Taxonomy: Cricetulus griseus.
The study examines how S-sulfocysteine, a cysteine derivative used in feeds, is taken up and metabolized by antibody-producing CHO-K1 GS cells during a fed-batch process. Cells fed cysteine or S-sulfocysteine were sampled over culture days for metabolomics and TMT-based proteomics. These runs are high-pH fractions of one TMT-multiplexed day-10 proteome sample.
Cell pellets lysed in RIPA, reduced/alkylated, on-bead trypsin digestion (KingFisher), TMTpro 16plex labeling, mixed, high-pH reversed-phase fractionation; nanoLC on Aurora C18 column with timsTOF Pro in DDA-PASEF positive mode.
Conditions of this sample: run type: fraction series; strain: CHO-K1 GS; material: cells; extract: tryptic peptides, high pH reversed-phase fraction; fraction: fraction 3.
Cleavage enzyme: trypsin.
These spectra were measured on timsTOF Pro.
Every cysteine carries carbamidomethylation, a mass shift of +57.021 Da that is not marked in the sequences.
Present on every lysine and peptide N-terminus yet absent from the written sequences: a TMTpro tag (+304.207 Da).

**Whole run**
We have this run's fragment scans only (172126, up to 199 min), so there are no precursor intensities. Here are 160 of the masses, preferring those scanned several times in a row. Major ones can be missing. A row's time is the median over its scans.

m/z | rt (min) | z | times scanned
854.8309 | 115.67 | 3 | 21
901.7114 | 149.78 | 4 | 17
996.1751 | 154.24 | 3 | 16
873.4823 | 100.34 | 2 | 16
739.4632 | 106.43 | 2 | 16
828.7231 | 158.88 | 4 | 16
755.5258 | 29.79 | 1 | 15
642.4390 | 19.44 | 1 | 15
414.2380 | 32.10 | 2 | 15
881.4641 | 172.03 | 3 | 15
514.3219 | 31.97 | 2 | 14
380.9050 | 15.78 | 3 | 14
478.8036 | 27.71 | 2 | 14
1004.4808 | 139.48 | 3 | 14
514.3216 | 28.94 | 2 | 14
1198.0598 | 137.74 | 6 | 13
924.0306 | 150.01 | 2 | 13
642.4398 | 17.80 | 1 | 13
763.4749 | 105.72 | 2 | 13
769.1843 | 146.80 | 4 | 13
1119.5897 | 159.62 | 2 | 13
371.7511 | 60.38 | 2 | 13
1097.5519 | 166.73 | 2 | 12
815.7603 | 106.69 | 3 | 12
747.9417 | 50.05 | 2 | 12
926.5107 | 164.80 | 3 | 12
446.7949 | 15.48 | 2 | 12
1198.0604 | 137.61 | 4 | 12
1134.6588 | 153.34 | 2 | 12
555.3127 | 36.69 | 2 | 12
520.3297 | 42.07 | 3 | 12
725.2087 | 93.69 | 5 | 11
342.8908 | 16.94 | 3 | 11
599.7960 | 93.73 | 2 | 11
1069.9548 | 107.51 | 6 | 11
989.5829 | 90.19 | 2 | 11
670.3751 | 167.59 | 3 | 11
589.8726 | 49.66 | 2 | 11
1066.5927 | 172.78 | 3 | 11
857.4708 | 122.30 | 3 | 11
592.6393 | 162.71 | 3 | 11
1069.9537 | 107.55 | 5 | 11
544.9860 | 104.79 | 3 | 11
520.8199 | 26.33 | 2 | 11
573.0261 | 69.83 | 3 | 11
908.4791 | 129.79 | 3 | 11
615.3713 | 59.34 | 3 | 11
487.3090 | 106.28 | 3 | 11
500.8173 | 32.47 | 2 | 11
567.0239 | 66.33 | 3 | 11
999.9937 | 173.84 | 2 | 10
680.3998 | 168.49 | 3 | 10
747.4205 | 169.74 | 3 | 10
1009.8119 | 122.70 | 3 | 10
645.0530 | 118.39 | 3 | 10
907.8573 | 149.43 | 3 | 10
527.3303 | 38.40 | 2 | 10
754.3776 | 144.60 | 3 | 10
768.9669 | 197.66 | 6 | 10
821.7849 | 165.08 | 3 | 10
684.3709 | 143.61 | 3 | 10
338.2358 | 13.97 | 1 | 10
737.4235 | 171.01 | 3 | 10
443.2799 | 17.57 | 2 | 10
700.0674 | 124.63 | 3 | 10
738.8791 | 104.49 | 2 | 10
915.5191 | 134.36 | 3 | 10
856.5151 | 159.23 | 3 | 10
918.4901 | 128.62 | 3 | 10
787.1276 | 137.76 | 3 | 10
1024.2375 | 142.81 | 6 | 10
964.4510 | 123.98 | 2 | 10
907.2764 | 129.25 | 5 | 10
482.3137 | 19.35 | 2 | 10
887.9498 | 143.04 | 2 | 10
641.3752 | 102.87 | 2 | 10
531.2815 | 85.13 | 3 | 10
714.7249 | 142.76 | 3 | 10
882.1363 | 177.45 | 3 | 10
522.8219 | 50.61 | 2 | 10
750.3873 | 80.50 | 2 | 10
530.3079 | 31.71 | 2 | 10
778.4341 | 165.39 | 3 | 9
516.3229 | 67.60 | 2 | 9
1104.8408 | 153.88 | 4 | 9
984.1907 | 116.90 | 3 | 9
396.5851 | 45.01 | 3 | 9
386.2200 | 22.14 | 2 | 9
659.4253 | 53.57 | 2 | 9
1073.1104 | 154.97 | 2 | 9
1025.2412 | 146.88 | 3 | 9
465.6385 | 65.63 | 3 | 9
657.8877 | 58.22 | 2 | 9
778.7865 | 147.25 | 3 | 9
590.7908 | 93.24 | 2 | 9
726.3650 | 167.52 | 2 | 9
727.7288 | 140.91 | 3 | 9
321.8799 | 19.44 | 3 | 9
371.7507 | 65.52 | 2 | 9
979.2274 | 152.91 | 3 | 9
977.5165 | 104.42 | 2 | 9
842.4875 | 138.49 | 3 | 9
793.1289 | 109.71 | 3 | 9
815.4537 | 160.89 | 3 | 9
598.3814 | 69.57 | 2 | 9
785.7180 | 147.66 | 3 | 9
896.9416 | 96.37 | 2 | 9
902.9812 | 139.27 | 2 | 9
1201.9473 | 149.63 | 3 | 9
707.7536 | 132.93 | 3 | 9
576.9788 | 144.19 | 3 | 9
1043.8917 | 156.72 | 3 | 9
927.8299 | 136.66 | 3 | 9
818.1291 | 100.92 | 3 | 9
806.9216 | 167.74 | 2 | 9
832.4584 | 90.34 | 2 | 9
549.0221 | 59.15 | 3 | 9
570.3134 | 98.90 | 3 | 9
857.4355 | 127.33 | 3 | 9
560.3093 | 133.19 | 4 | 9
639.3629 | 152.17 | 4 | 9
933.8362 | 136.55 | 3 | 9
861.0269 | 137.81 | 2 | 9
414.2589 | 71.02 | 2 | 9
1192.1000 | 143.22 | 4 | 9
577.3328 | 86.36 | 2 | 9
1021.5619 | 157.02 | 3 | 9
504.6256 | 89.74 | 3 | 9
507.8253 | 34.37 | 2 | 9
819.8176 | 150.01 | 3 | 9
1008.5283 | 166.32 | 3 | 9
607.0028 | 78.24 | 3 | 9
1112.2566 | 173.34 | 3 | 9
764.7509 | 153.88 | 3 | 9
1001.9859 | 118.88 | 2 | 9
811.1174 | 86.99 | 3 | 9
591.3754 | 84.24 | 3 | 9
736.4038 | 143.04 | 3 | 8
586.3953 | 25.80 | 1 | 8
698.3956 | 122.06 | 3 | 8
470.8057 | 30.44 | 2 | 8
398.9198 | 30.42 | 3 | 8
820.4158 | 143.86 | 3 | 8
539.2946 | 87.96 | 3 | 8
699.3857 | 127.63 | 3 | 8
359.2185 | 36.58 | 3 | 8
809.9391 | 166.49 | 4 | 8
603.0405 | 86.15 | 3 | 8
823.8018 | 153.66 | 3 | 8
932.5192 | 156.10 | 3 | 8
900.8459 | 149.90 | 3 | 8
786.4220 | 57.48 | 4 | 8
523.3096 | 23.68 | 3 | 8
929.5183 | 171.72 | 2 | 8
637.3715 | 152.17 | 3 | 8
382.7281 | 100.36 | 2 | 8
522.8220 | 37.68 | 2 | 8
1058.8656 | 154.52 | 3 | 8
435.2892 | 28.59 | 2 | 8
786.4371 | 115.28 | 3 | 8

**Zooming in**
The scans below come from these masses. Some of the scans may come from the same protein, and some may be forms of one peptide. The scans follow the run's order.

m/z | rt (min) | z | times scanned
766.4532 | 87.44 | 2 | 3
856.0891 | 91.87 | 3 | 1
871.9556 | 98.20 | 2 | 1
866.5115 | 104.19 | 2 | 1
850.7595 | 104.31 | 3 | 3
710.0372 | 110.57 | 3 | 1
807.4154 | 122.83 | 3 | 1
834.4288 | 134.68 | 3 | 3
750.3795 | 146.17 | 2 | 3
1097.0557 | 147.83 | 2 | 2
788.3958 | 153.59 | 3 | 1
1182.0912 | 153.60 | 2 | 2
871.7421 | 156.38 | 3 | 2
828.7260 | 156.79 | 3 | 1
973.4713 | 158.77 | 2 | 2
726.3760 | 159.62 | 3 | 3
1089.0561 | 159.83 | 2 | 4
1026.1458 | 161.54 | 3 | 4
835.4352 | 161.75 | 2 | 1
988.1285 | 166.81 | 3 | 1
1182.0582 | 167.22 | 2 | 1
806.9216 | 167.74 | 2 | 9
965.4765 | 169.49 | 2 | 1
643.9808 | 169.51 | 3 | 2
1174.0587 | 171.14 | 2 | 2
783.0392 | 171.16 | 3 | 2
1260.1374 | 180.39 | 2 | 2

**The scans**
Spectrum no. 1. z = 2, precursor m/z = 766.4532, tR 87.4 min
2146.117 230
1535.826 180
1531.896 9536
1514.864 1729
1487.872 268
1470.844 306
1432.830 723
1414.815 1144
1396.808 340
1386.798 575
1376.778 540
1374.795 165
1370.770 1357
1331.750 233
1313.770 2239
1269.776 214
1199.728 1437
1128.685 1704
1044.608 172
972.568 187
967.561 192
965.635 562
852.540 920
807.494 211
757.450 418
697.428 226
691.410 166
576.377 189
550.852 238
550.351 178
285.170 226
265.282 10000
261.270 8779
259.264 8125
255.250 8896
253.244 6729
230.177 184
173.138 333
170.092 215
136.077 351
Suggested sequence: KDLYANTV
Conf.: highly likely, 85%
Source protein: Actin, cytoplasmic 1 (ACTB, P48975)
Assignments: b2 (852.540) | b3 (965.635) | b4 (1128.685) | b5 (1199.728) | b6 (1313.770) | b7 (1414.815) | b7-18 (1396.808) | precursor-18^2 (757.450) | precursor (1531.896) | Y immonium (136.077)

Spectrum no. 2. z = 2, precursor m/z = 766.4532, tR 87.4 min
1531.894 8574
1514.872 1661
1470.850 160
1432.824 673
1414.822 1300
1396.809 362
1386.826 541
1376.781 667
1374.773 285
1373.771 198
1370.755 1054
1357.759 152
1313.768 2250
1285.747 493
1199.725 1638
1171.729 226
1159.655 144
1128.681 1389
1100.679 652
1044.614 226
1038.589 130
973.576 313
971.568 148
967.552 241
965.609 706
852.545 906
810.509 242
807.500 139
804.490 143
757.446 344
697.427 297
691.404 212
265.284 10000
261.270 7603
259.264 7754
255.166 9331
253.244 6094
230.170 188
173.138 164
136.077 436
The same precursor as scan 1 and at about the same time. Recurring here: scan 1's b2, b4, b5, b6 and b7.
Suggested sequence: KDLYANTV
Conf.: more likely than not, 80%
Source protein: Actin, cytoplasmic 1 (ACTB, P48975), if the peptide is right
Assignments: b2 (852.545) | b3 (965.609) | b4 (1128.681) | b5 (1199.725) | b6 (1313.768) | b7 (1414.822) | b7-18 (1396.809) | a5 (1171.729) | a7 (1386.826) | precursor-18^2 (757.446) | precursor (1531.894) | Y immonium (136.077)

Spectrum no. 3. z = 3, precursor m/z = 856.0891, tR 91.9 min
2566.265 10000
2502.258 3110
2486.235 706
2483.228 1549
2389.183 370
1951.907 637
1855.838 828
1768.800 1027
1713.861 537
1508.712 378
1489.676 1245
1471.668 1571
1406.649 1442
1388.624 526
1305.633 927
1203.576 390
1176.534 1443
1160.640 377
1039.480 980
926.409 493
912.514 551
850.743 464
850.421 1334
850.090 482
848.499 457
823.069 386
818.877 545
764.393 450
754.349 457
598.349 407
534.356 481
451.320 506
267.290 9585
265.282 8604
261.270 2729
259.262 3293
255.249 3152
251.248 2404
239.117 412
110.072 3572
Suggested sequence: GMESCGIHETTFNSIM(ox)K
Conf.: almost certain, 99%
Source protein: Actin, cytoplasmic 1 (ACTB, P48975)
Assignments: y1 (451.320) | y2 (598.349) | y5 (912.514) | y7 (1160.640) | y10^2 (764.393) | b6 (926.409) | b7 (1039.480) | b8 (1176.534) | b10 (1406.649) | b11^2 (754.349) | b13 (1768.800) | b14 (1855.838) | y2-64 (534.356) | b10-18 (1388.624) | b11-18 (1489.676) | b12-18^2 (818.877) | b15-17 (1951.907) | precursor-18^3 (850.090) | precursor-17^3 (850.421) | precursor (2566.265) | H immonium (110.072)

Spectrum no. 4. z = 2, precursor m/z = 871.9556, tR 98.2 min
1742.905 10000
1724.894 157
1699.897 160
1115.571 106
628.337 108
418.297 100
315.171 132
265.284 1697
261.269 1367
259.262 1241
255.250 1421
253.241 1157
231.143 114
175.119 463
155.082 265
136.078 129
Suggested sequence: LSGGTTMYPGIADR
Conf.: about even, 60%
Source protein: Actin, cytoplasmic 1 (ACTB, P48975), if the peptide is right
Assignments: y1 (175.119) | y6 (628.337) | b1 (418.297) | b8 (1115.571) | precursor (1742.905) | Y immonium (136.078)

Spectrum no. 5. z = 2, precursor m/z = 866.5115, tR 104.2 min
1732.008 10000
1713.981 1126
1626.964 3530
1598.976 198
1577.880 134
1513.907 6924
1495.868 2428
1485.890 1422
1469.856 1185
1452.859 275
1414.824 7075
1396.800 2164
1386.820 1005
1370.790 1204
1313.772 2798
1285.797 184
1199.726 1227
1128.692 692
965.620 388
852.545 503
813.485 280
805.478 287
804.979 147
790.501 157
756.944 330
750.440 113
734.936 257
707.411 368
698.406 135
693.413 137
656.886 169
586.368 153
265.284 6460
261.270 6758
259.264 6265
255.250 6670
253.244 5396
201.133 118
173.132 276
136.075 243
Relative to scan 1, this peptide measures about 200.12 Da heavier. Recurring here: scan 1's b2, b3, b4, b5, b6 and b7.
Suggested sequence: KDLYANTVLS
Conf.: almost certain, 99%
Source protein: Actin, cytoplasmic 1 (ACTB, P48975)
Assignments: b2 (852.545) | b3 (965.620) | b4 (1128.692) | b5 (1199.726) | b6 (1313.772) | b7 (1414.824) | b8 (1513.907) | b9 (1626.964) | b7-18 (1396.800) | b8-18 (1495.868) | b9-18^2 (804.979) | b9-17^2 (805.478) | a7 (1386.820) | a8 (1485.890) | a9 (1598.976) | precursor (1732.008) | Y immonium (136.075)

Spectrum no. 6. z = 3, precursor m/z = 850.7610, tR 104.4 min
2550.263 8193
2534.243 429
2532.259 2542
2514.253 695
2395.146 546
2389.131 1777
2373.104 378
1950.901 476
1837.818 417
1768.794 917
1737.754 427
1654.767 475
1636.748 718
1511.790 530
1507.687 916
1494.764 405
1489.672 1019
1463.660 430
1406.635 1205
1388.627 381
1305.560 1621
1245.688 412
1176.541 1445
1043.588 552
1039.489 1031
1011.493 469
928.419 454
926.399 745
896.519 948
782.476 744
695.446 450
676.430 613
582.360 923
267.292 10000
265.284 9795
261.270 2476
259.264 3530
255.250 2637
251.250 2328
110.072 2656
Compared with scan 3, this peptide measures about 15.98 Da lighter. Recurring here: that scan's b6, b7, b8, b10 and b13. Shifted by that mass: scan 3's y2 to 582.360, y5 to 896.519.
Suggested sequence: GMESCGIHETTFNSIMK
Conf.: almost certain, 99%
Source protein: Actin, cytoplasmic 1 (ACTB, P48975)
Assignments: y2 (582.360) | y3 (695.446) | y4 (782.476) | y5 (896.519) | y6 (1043.588) | y8 (1245.688) | y10 (1511.790) | b6 (926.399) | b7 (1039.489) | b8 (1176.541) | b10 (1406.635) | b11 (1507.687) | b12 (1654.767) | b13 (1768.794) | b14^2 (928.419) | y10-17 (1494.764) | b10-18 (1388.627) | b11-18 (1489.672) | b12-18 (1636.748) | b14-18 (1837.818) | b15-18 (1950.901) | a7 (1011.493) | precursor (2550.263) | H immonium (110.072)

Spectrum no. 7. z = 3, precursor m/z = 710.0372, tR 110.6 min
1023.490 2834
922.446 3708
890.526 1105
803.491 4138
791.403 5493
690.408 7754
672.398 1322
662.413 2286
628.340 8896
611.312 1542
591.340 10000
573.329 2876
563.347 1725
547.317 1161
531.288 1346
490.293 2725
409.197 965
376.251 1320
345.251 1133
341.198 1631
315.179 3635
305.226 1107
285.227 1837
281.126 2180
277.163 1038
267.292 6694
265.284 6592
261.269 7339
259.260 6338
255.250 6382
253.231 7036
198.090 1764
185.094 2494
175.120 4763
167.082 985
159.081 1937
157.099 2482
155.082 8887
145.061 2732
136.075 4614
Suggested sequence: ANTVLSGGTTMYPGIADR
Conf.: almost certain, 99%
Source protein: Actin, cytoplasmic 1 (ACTB, P48975)
Assignments: y1 (175.120) | y5 (531.288) | y6 (628.340) | y7 (791.403) | y8 (922.446) | y9 (1023.490) | b1 (376.251) | b2 (490.293) | b3 (591.340) | b4 (690.408) | b5 (803.491) | b6 (890.526) | y6-17 (611.312) | b3-18 (573.329) | b4-18 (672.398) | a3 (563.347) | a4 (662.413) | int. SG (145.061) | int. PG (155.082) | Y immonium (136.075)

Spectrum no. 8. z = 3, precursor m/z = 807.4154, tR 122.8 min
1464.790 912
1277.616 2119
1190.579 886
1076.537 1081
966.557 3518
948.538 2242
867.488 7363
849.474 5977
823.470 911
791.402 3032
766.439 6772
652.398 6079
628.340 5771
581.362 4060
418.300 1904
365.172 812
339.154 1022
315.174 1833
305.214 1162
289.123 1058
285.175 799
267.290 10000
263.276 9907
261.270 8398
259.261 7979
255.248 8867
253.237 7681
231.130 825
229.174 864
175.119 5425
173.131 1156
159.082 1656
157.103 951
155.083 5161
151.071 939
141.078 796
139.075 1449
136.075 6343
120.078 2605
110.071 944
Compared with scan 7, the neutral mass is about 292.13 Da heavier. Shared peaks include scan 7's y1, y6 and y7.
Suggested sequence: LYANTVLSGGTTM(ox)YPGIADR
Conf.: highly likely, 90%
Source protein: Actin, cytoplasmic 1 (ACTB, P48975)
Assignments: y1 (175.119) | y6 (628.340) | y7 (791.402) | b1 (418.300) | b2 (581.362) | b3 (652.398) | b4 (766.439) | b5 (867.488) | b6 (966.557) | y10-64 (1076.537) | y12-64 (1190.579) | y13-64 (1277.616) | b5-18 (849.474) | b6-18 (948.538) | b12-18 (1464.790) | int. PG (155.083) | Y immonium (136.075) | intact tag (305.214)

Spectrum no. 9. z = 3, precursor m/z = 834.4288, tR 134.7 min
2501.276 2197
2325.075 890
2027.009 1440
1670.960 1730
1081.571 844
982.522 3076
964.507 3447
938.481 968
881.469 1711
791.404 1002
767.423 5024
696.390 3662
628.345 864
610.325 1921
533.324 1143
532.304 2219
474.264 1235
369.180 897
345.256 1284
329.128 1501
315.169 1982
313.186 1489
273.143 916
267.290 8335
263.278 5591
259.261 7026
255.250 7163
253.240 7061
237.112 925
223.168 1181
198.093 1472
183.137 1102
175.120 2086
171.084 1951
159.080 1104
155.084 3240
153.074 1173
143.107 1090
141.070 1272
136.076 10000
Suggested sequence: DLYANTVLSGGTT(-h2o)MYPGIADR
Conf.: less likely, 30%
Close rivals: DLYANTVLSGGT(-h2o)TMYPGIADR (less likely, 30%); DLYANTVLS(-h2o)GGTTMYPGIADR (less likely, 20%)
Source protein: Actin, cytoplasmic 1 (ACTB, P48975)
Assignments, assuming the first: y1 (175.120) | y4 (474.264) | y6 (628.345) | y7 (791.404) | b2 (533.324) | b3 (696.390) | b4 (767.423) | b5 (881.469) | b6 (982.522) | b7 (1081.571) | y6-18 (610.325) | b6-18 (964.507) | precursor (2501.276) | int. NTV (315.169) | Y immonium (136.076)

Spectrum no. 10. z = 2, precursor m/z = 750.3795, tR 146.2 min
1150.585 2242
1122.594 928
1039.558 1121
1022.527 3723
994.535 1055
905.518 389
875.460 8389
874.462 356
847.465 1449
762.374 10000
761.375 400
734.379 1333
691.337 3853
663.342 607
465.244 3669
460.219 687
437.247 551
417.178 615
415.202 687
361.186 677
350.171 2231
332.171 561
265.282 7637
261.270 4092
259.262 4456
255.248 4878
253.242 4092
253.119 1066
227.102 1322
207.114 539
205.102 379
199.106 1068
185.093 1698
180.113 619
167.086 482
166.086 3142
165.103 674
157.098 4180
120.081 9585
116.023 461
Suggested sequence: CPEALFQPSF
Conf.: about even, 50%
Close rivals: CPEAIFQPSF (about even, 50%)
Source protein: Actin, cytoplasmic 1 (ACTB, P48975)
Assignments, assuming the first: y1 (166.086) | y2 (253.119) | y3 (350.171) | b1 (465.244) | b3 (691.337) | b4 (762.374) | b5 (875.460) | b6 (1022.527) | b7 (1150.585) | y4-18 (460.219) | a1 (437.247) | a3 (663.342) | a4 (734.379) | a5 (847.465) | a6 (994.535) | a7 (1122.594) | int. PS-28 (157.098) | int. PS (185.093) | int. PE-28 (199.106) | int. PE (227.102) | F immonium (120.081)

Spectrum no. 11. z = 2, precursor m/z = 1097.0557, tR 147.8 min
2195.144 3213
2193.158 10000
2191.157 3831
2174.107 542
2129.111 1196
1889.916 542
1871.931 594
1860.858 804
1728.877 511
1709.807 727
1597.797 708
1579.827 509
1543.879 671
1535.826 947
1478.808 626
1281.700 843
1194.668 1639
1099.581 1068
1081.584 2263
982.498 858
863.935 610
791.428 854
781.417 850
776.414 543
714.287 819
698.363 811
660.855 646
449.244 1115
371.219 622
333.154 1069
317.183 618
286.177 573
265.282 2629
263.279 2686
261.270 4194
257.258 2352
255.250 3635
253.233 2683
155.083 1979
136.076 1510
Suggested sequence: DLYANTVLSGGTTM(ox)YPGI
Conf.: more likely than not, 80%
Close rivals: DLYANTVLSGGTTMYP(ox)GI (less likely, 5%)
Source protein: Actin, cytoplasmic 1 (ACTB, P48975)
Assignments, assuming the first: y3 (286.177) | y4 (449.244) | b7 (1081.584) | b8 (1194.668) | b9 (1281.700) | b13-18 (1579.827) | b15-18 (1889.916) | Y immonium (136.076)

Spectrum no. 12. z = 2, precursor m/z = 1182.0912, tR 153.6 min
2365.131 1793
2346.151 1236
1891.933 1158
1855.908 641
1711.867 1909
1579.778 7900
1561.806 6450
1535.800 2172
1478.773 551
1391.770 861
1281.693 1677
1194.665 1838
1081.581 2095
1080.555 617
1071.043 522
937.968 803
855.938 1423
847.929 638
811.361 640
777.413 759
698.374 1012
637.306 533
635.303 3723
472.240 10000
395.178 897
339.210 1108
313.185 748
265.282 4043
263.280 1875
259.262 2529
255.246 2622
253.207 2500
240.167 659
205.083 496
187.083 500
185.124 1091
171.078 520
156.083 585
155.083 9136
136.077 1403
Suggested sequence: DLYANTVLSGGTTMYPGIAD
Conf.: highly likely, 90%
Source protein: Actin, cytoplasmic 1 (ACTB, P48975)
Assignments: y2 (205.083) | y5 (472.240) | y6 (635.303) | b7 (1081.581) | b8 (1194.665) | b9 (1281.693) | b15 (1891.933) | b12-18 (1478.773) | b14-17 (1711.867) | Y immonium (136.077)

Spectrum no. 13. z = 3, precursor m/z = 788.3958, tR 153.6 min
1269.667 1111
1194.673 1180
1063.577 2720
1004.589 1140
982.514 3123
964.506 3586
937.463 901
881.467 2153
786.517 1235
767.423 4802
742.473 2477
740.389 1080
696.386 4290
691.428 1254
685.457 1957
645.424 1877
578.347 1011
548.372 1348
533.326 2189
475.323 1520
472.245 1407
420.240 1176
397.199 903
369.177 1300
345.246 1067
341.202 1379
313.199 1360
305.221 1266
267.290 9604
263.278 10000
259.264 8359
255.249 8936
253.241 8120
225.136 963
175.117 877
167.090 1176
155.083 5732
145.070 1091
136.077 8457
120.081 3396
Suggested sequence: DLYANTVLSGGTTMYPGIAD
Conf.: highly likely, 90%
Source protein: Actin, cytoplasmic 1 (ACTB, P48975)
Assignments: y5 (472.245) | b1 (420.240) | b2 (533.326) | b3 (696.386) | b4 (767.423) | b5 (881.467) | b6 (982.514) | b8 (1194.673) | b6-18 (964.506) | b7-18 (1063.577) | Y immonium (136.077)

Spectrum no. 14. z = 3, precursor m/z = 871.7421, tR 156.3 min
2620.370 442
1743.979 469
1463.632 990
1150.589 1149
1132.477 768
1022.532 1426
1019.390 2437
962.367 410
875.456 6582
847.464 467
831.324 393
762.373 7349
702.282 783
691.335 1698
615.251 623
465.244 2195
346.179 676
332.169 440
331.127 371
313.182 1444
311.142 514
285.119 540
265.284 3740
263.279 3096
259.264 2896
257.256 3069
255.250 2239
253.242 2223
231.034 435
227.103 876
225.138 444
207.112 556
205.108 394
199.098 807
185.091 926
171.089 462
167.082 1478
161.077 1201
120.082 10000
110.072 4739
Suggested sequence: CPEALFQPSFLGMESCGIHE
Conf.: almost certain, 99%
Source protein: Actin, cytoplasmic 1 (ACTB, P48975)
Assignments: y2 (285.119) | y5 (615.251) | y6 (702.282) | y7 (831.324) | y8 (962.367) | y9 (1019.390) | y10 (1132.477) | y13 (1463.632) | b1 (465.244) | b3 (691.335) | b4 (762.373) | b5 (875.456) | b6 (1022.532) | b7 (1150.589) | a5 (847.464) | int. PS-18 (167.082) | int. PS (185.091) | int. PE (227.103) | H immonium (110.072) | F immonium (120.082)

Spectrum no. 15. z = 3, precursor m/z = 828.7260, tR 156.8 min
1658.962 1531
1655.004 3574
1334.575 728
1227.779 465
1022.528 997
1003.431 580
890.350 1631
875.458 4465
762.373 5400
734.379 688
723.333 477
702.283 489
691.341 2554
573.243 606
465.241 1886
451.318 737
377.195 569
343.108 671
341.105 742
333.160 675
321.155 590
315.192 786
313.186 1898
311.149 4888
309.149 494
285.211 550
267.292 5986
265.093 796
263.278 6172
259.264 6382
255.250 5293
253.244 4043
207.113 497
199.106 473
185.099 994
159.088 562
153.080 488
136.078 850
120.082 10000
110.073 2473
Relative to scan 14, this peptide measures about 129.05 Da lighter. Shared peaks include that scan's b1, b3, b4, b5 and b6. Shifted by that mass: scan 14's y6 to 573.243 (y5 here), y7 to 702.283 (y6 here), y9 to 890.350 (y8 here), y10 to 1003.431 (y9 here), y13 to 1334.575 (y12 here).
Suggested sequence: CPEALFQPSFLGMESCGIH
Conf.: almost certain, 99%
Source protein: Actin, cytoplasmic 1 (ACTB, P48975)
Assignments: y5 (573.243) | y6 (702.283) | y8 (890.350) | y9 (1003.431) | y12 (1334.575) | b1 (465.241) | b3 (691.341) | b4 (762.373) | b5 (875.458) | b6 (1022.528) | a4 (734.379) | H immonium (110.073) | F immonium (120.082)

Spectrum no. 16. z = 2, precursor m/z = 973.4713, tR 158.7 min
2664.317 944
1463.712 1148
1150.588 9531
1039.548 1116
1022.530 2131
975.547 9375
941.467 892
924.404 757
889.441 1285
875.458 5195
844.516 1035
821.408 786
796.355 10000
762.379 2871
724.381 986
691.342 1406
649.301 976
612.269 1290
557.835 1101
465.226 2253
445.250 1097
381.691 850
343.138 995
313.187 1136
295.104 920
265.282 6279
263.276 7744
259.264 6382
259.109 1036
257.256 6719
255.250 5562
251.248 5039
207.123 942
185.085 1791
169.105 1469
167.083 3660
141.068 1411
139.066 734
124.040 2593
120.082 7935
Against scan 15, the neutral mass is about 538.23 Da lighter. Shared peaks include that scan's b3, b4, b5 and b6. Shifted by that mass: that scan's y12 to 796.355 (y7 here).
Suggested sequence: CPEALFQPSFLGM(ox)E
Conf.: highly likely, 85%
Source protein: Actin, cytoplasmic 1 (ACTB, P48975)
Assignments: y5 (612.269) | y7 (796.355) | y8 (924.404) | b3 (691.342) | b4 (762.379) | b5 (875.458) | b6 (1022.530) | b7 (1150.588) | precursor-64^2 (941.467) | int. PSFLGM(ox) (649.301) | F immonium (120.082)

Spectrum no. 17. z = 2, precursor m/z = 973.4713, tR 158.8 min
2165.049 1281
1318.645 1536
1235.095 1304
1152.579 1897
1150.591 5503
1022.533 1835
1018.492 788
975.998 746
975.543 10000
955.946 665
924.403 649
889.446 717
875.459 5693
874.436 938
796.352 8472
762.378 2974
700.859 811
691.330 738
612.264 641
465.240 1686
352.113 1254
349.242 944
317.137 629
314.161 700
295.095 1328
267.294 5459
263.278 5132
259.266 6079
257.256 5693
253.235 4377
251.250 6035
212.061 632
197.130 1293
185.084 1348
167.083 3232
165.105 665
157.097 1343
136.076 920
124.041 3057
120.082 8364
The same precursor as scan 16 and at about the same time. Shared peaks include scan 16's b3, b4, b5, b6, b7, y5, y7 and y8.
Suggested sequence: CPEALFQPSFLGM(ox)E
Conf.: almost certain, 99%
Source protein: Actin, cytoplasmic 1 (ACTB, P48975)
Assignments: y2 (295.095) | y3 (352.113) | y5 (612.264) | y7 (796.352) | y8 (924.403) | b1 (465.240) | b3 (691.330) | b4 (762.378) | b5 (875.459) | b6 (1022.533) | b7 (1150.591) | F immonium (120.082)

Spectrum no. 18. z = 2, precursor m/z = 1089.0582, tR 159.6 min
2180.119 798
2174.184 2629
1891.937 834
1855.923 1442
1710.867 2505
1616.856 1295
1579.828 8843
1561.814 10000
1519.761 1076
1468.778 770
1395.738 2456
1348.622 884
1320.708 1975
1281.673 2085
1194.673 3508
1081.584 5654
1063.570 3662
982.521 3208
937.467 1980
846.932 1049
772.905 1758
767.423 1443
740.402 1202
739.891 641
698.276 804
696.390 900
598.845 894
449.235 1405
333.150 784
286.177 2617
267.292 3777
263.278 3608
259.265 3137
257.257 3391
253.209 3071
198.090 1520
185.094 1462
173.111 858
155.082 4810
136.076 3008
Relative to scan 13, this peptide measures about 186.06 Da lighter. Recurring here: that scan's b3, b4, b6 and b8. Shifted by that mass: scan 13's y5 to 286.177 (y3 here).
Suggested sequence: DLYANTVLSGGTTMYPGI
Conf.: highly likely, 90%
Source protein: Actin, cytoplasmic 1 (ACTB, P48975)
Assignments: y3 (286.177) | y4 (449.235) | b3 (696.390) | b4 (767.423) | b6 (982.521) | b7 (1081.584) | b8 (1194.673) | b11 (1395.738) | b15 (1891.937) | b7-18 (1063.570) | b10-18 (1320.708) | b13-18 (1579.828) | b14-18 (1710.867) | int. PG (155.082) | Y immonium (136.076)

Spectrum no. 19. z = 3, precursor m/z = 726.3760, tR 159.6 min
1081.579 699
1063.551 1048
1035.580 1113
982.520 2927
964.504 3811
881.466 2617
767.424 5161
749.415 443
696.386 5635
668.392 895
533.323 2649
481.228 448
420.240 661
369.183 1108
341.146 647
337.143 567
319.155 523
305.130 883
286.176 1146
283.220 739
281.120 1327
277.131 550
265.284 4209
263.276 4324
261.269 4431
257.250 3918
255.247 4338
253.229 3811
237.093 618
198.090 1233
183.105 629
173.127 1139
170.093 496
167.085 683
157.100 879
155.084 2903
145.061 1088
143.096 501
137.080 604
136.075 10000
The same neutral mass as scan 18, in a different charge state and at about the same time. Shared peaks include scan 18's b3, b4, b6, b7 and y3.
Suggested sequence: DLYANTVLSGGTTMYPGI
Conf.: highly likely, 90%
Source protein: Actin, cytoplasmic 1 (ACTB, P48975)
Assignments: y3 (286.176) | b1 (420.240) | b2 (533.323) | b3 (696.386) | b4 (767.424) | b5 (881.466) | b6 (982.520) | b7 (1081.579) | b4-18 (749.415) | b6-18 (964.504) | a3 (668.392) | int. SG (145.061) | Y immonium (136.075) | Y immonium isotope (137.080)

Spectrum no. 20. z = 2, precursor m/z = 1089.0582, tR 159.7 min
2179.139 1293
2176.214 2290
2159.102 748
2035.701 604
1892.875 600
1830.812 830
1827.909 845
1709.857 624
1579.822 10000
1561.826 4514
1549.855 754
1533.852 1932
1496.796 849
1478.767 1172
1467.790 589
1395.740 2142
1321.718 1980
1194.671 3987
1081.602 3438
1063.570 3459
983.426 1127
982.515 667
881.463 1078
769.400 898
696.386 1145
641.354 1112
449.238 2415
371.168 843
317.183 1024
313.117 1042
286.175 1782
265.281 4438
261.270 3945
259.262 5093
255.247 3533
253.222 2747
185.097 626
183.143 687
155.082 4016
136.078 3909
The same precursor as scan 18 and at about the same time. Recurring here: that scan's b3, b6, b8, b11, y3 and y4.
Suggested sequence: DLYANTVLSGGTTMYPGI
Conf.: almost certain, 99%
Source protein: Actin, cytoplasmic 1 (ACTB, P48975)
Assignments: y3 (286.175) | y4 (449.238) | b3 (696.386) | b5 (881.463) | b6 (982.515) | b8 (1194.671) | b11 (1395.740) | b12 (1496.796) | b7-18 (1063.570) | b12-18 (1478.767) | b13-18 (1579.822) | int. PG (155.082)

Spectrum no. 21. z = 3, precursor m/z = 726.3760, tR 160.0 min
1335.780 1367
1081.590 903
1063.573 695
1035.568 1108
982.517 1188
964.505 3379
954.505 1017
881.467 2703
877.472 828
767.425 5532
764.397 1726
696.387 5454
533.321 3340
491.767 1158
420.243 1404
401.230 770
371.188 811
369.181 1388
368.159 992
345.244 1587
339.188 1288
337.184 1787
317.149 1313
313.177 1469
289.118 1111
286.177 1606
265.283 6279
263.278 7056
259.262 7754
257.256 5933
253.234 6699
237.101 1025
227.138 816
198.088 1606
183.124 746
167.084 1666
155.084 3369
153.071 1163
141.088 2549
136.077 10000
The same precursor as scan 19 and at about the same time. The peaks in common include that scan's b1, b2, b3, b4, b5, b6, b7 and y3.
Suggested sequence: DLYANTVLSGGTTMYPGI
Conf.: highly likely, 90%
Source protein: Actin, cytoplasmic 1 (ACTB, P48975)
Assignments: y3 (286.177) | b1 (420.243) | b2 (533.321) | b3 (696.387) | b4 (767.425) | b5 (881.467) | b6 (982.517) | b7 (1081.590) | b6-18 (964.505) | b7-18 (1063.573) | Y immonium (136.077)

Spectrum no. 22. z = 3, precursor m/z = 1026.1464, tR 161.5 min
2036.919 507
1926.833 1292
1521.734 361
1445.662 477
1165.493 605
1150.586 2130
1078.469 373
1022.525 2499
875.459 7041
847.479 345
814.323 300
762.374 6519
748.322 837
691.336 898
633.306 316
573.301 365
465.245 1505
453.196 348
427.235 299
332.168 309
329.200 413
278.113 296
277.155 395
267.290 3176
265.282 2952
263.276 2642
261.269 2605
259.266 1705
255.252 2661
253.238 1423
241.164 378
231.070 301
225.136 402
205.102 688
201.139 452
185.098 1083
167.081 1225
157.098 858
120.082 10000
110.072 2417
Against scan 14, the neutral mass is about 463.21 Da heavier. Shared peaks include that scan's b1, b3, b4, b5, b6 and b7. Shifted by that mass: scan 14's y2 to 748.322 (y6 here), y5 to 1078.469 (y9 here), y6 to 1165.493 (y10 here), y13 to 1926.833 (y17 here).
Suggested sequence: CPEALFQPSFLGMESCGIHETTFN
Conf.: highly likely, 90%
Source protein: Actin, cytoplasmic 1 (ACTB, P48975)
Assignments: y6 (748.322) | y9 (1078.469) | y10 (1165.493) | y17 (1926.833) | b1 (465.245) | b3 (691.336) | b4 (762.374) | b5 (875.459) | b6 (1022.525) | b7 (1150.586) | int. PSFLGM (633.306) | H immonium (110.072) | F immonium (120.082)

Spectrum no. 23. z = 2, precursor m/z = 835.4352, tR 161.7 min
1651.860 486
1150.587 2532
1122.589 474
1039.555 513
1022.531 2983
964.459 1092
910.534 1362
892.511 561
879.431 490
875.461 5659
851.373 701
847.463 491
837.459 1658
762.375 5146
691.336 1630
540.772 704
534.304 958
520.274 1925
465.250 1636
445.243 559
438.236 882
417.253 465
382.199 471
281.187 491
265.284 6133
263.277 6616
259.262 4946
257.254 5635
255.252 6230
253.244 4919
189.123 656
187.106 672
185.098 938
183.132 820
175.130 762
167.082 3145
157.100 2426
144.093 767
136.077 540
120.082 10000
Suggested sequence: CPEALFQPSFLG
Conf.: about even, 50%
Close rivals: CPEAIFQPSFLG (about even, 50%)
Source protein: Actin, cytoplasmic 1 (ACTB, P48975)
Assignments, assuming the first: y2 (189.123) | y5 (520.274) | b1 (465.250) | b3 (691.336) | b4 (762.375) | b5 (875.461) | b6 (1022.531) | b7 (1150.587) | a2 (534.304) | a5 (847.463) | a7 (1122.589) | int. PSFL (445.243) | F immonium (120.082)

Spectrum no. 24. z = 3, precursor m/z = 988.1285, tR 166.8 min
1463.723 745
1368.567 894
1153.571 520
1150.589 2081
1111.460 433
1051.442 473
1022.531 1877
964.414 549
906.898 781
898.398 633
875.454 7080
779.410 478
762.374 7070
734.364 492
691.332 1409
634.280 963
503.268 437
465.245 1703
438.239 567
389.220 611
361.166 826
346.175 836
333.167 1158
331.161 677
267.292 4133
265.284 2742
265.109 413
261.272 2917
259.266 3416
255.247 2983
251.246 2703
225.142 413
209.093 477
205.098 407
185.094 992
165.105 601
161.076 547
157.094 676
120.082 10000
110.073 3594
Against scan 22, the neutral mass is about 114.05 Da lighter. The peaks in common include scan 22's b1, b3, b4, b5, b6 and b7. Shifted by that mass: scan 22's y6 to 634.280 (y5 here), y9 to 964.414 (y8 here), y10 to 1051.442 (y9 here).
Suggested sequence: CPEALFQPSFLGMESCGIHETTF
Conf.: highly likely, 90%
Source protein: Actin, cytoplasmic 1 (ACTB, P48975)
Assignments: y5 (634.280) | y8 (964.414) | y9 (1051.442) | y12 (1368.567) | y16^2 (906.898) | b1 (465.245) | b3 (691.332) | b4 (762.374) | b5 (875.454) | b6 (1022.531) | b7 (1150.589) | b10-18 (1463.723) | H immonium (110.073) | F immonium (120.082)

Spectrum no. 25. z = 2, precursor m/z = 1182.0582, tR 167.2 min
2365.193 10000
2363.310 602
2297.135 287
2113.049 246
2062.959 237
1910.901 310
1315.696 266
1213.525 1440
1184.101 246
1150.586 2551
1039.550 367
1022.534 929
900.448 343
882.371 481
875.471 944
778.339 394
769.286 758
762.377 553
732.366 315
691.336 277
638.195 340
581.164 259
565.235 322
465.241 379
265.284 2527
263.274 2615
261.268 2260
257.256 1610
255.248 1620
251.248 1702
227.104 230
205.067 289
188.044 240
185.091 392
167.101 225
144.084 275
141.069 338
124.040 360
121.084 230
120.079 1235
Against scan 16, this peptide measures about 417.17 Da heavier. The peaks in common include that scan's b3, b4, b5, b6 and b7. Shifted by that mass: scan 16's y7 to 1213.525 (y11 here).
Suggested sequence: CPEALFQPSFLGM(ox)ESCGI
Conf.: almost certain, 99%
Source protein: Actin, cytoplasmic 1 (ACTB, P48975)
Assignments: y5 (565.235) | y7 (769.286) | y8 (882.371) | y11 (1213.525) | b1 (465.241) | b3 (691.336) | b4 (762.377) | b5 (875.471) | b6 (1022.534) | b7 (1150.586) | b14-17 (1910.901) | F immonium (120.079) | F immonium isotope (121.084)

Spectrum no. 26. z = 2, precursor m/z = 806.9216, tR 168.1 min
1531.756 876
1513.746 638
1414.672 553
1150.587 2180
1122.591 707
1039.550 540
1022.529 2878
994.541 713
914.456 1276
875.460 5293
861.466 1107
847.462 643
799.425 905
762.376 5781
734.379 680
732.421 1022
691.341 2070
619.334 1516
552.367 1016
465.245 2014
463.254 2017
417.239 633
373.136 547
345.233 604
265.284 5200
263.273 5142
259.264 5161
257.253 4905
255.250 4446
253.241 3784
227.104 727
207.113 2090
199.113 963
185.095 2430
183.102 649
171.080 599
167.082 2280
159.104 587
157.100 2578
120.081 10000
Suggested sequence: CPEALFQPSFL
Conf.: about even, 50%
Close rivals: CPEAIFQPSFL (about even, 50%)
Source protein: Actin, cytoplasmic 1 (ACTB, P48975)
Assignments, assuming the first: y4 (463.254) | b1 (465.245) | b3 (691.341) | b4 (762.376) | b5 (875.460) | b6 (1022.529) | b7 (1150.587) | a4 (734.379) | a5 (847.462) | a7 (1122.591) | F immonium (120.081)

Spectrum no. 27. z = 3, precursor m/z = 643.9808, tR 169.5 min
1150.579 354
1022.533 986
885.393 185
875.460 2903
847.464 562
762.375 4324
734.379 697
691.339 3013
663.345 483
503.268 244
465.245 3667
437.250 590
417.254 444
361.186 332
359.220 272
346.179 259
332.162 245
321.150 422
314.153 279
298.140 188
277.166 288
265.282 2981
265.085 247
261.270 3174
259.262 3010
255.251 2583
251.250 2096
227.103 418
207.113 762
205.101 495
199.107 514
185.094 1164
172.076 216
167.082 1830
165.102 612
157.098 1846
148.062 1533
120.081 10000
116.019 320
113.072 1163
Against scan 16, the neutral mass is about 16.01 Da lighter. The peaks in common include that scan's b3, b4, b5, b6 and b7.
Suggested sequence: CPEALFQPSFLGME
Conf.: almost certain, 99%
Source protein: Actin, cytoplasmic 1 (ACTB, P48975)
Assignments: y1 (148.062) | b1 (465.245) | b3 (691.339) | b4 (762.375) | b5 (875.460) | b6 (1022.533) | b7 (1150.579) | a1 (437.250) | a3 (663.345) | a4 (734.379) | a5 (847.464) | int. PE-28 (199.107) | int. PE (227.103) | int. PEA (298.140) | int. PSF (332.162) | F immonium (120.081)

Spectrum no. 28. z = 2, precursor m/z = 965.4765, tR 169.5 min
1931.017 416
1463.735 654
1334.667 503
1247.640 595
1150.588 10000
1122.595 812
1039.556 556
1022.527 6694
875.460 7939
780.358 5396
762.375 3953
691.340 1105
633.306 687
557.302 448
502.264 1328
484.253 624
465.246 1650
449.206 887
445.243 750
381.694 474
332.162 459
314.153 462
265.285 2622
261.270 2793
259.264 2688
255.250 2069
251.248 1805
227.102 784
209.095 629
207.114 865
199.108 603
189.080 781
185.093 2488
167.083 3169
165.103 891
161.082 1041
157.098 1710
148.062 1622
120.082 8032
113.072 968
Same neutral mass as scan 27, at another charge and at about the same time. Shared peaks include scan 27's b1, b3, b4, b5, b6, b7 and y1.
Suggested sequence: CPEALFQPSFLGME
Conf.: almost certain, 99%
Source protein: Actin, cytoplasmic 1 (ACTB, P48975)
Assignments: y1 (148.062) | y4 (449.206) | y7 (780.358) | b1 (465.246) | b3 (691.340) | b4 (762.375) | b5 (875.460) | b6 (1022.527) | b7 (1150.588) | b8 (1247.640) | b9 (1334.667) | b10-18 (1463.735) | a7 (1122.595) | int. PS-28 (157.098) | int. PS-18 (167.083) | int. PS (185.093) | int. PE-28 (199.108) | int. PE (227.102) | int. PSF (332.162) | int. PSFL (445.243) | int. PSFLG (502.264) | int. PSFLGM (633.306) | F immonium (120.082)

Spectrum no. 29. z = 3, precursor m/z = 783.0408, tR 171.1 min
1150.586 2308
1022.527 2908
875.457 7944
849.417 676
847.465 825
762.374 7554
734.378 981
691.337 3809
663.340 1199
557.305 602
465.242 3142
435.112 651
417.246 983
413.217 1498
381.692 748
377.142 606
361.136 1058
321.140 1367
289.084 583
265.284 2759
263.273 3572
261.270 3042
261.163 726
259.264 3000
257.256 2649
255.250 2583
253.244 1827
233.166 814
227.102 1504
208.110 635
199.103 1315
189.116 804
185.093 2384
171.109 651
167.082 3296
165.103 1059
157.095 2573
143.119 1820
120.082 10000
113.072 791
Against scan 25, this peptide measures about 16.00 Da lighter. Recurring here: scan 25's b1, b3, b4, b5, b6 and b7.
Suggested sequence: CPEALFQPSFLGMESCGI
Conf.: highly likely, 90%
Source protein: Actin, cytoplasmic 1 (ACTB, P48975)
Assignments: b1 (465.242) | b3 (691.337) | b4 (762.374) | b5 (875.457) | b6 (1022.527) | b7 (1150.586) | a3 (663.340) | a4 (734.378) | a5 (847.465) | int. PS-28 (157.095) | int. PS-18 (167.082) | int. PS (185.093) | int. PE (227.102) | F immonium (120.082)

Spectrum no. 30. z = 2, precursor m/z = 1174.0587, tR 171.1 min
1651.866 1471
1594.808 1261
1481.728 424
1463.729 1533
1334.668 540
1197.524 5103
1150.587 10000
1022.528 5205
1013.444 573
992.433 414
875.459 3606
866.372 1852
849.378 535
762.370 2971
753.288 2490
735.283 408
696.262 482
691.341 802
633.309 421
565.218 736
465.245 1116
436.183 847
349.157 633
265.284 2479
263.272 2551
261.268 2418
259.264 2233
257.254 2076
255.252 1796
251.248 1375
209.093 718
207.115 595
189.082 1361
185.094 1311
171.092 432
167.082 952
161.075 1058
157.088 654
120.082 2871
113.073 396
The same neutral mass as scan 29, in a different charge state and at about the same time. Shared peaks include scan 29's b1, b3, b4, b5, b6 and b7.
Suggested sequence: CPEALFQPSFLGMESCGI
Conf.: almost certain, 99%
Source protein: Actin, cytoplasmic 1 (ACTB, P48975)
Assignments: y3 (349.157) | y4 (436.183) | y5 (565.218) | y6 (696.262) | y7 (753.288) | y8 (866.372) | y9 (1013.444) | y11 (1197.524) | b1 (465.245) | b3 (691.341) | b4 (762.370) | b5 (875.459) | b6 (1022.528) | b7 (1150.587) | b9 (1334.668) | b10 (1481.728) | b11 (1594.808) | b12 (1651.866) | y7-18 (735.283) | b10-18 (1463.729) | int. PSFLGM (633.309) | F immonium (120.082)

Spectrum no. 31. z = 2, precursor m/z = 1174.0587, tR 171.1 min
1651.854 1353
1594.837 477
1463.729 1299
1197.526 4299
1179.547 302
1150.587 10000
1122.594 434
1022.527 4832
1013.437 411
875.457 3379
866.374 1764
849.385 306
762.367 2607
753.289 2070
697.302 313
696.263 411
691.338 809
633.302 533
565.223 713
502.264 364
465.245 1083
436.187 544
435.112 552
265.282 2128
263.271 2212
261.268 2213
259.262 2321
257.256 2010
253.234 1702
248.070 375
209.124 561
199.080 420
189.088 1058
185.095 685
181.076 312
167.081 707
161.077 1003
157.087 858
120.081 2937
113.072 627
Same precursor as scan 30 and at about the same time. Shared peaks include that scan's b12, y4, y5, y6, y7, y8, y9 and y11.
Suggested sequence: CPEALFQPSFLGMESCGI
Conf.: almost certain, 99%
Source protein: Actin, cytoplasmic 1 (ACTB, P48975)
Assignments: y4 (436.187) | y5 (565.223) | y6 (696.263) | y7 (753.289) | y8 (866.374) | y9 (1013.437) | y11 (1197.526) | b1 (465.245) | b3 (691.338) | b4 (762.367) | b5 (875.457) | b6 (1022.527) | b7 (1150.587) | b11 (1594.837) | b12 (1651.854) | b10-18 (1463.729) | a7 (1122.594) | int. SC (248.070) | int. PSFLG (502.264) | int. PSFLGM (633.302) | F immonium (120.081)

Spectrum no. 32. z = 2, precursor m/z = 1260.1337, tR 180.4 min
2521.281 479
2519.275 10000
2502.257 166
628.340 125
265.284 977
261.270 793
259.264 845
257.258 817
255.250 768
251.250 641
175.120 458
Suggested sequence: DLYANTVLSGGTTMYPGIADR
Conf.: about even, 60%
Source protein: Actin, cytoplasmic 1 (ACTB, P48975), if the peptide is right
Assignments: y1 (175.120) | y6 (628.340) | precursor (2519.275)

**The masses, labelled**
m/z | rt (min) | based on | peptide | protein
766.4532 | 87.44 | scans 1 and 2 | KDLYANTV | ACTB
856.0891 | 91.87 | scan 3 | GMESCGIHETTFNSIM(ox)K | ACTB
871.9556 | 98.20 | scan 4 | LSGGTTMYPGIADR (uncertain) | ACTB, if the peptide is right
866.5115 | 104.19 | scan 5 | KDLYANTVLS | ACTB
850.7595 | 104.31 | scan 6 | GMESCGIHETTFNSIMK | ACTB
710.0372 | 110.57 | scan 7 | ANTVLSGGTTMYPGIADR | ACTB
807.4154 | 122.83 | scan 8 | LYANTVLSGGTTM(ox)YPGIADR | ACTB
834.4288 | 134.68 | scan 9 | DLYANTVLSGGTT(-h2o)MYPGIADR (site uncertain) | ACTB
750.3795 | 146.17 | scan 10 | CPEALFQPSF (I or L uncertain) | ACTB
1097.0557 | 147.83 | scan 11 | DLYANTVLSGGTTM(ox)YPGI (site uncertain) | ACTB
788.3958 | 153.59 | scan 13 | DLYANTVLSGGTTMYPGIAD | ACTB
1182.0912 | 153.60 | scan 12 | DLYANTVLSGGTTMYPGIAD | ACTB
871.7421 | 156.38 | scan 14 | CPEALFQPSFLGMESCGIHE | ACTB
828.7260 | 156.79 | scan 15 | CPEALFQPSFLGMESCGIH | ACTB
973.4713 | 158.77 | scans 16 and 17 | CPEALFQPSFLGM(ox)E | ACTB
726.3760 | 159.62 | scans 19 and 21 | DLYANTVLSGGTTMYPGI | ACTB
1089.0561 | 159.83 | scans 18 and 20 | DLYANTVLSGGTTMYPGI | ACTB
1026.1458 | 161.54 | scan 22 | CPEALFQPSFLGMESCGIHETTFN | ACTB
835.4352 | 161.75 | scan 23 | CPEALFQPSFLG (I or L uncertain) | ACTB
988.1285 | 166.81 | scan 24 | CPEALFQPSFLGMESCGIHETTF | ACTB
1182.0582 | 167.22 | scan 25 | CPEALFQPSFLGM(ox)ESCGI | ACTB
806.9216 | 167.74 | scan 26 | CPEALFQPSFL (I or L uncertain) | ACTB
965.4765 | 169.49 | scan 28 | CPEALFQPSFLGME | ACTB
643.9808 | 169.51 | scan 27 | CPEALFQPSFLGME | ACTB
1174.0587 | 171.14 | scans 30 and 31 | CPEALFQPSFLGMESCGI | ACTB
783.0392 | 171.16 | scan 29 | CPEALFQPSFLGMESCGI | ACTB
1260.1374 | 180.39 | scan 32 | DLYANTVLSGGTTMYPGIADR (uncertain) | ACTB, if the peptide is right

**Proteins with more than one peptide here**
- Scans 1, 3, 5, 6, 7, 8, 9, 10, 11, 12, 13, 14, 15, 16, 17, 18, 19, 20, 21, 22, 23, 24, 25, 26, 27, 28, 29, 30 and 31: 17 peptides of Actin, cytoplasmic 1 (ACTB, P48975). These scans cover residues 257-284 and 291-312 of its 375 residues. Scans 2, 4 and 32 may belong here too.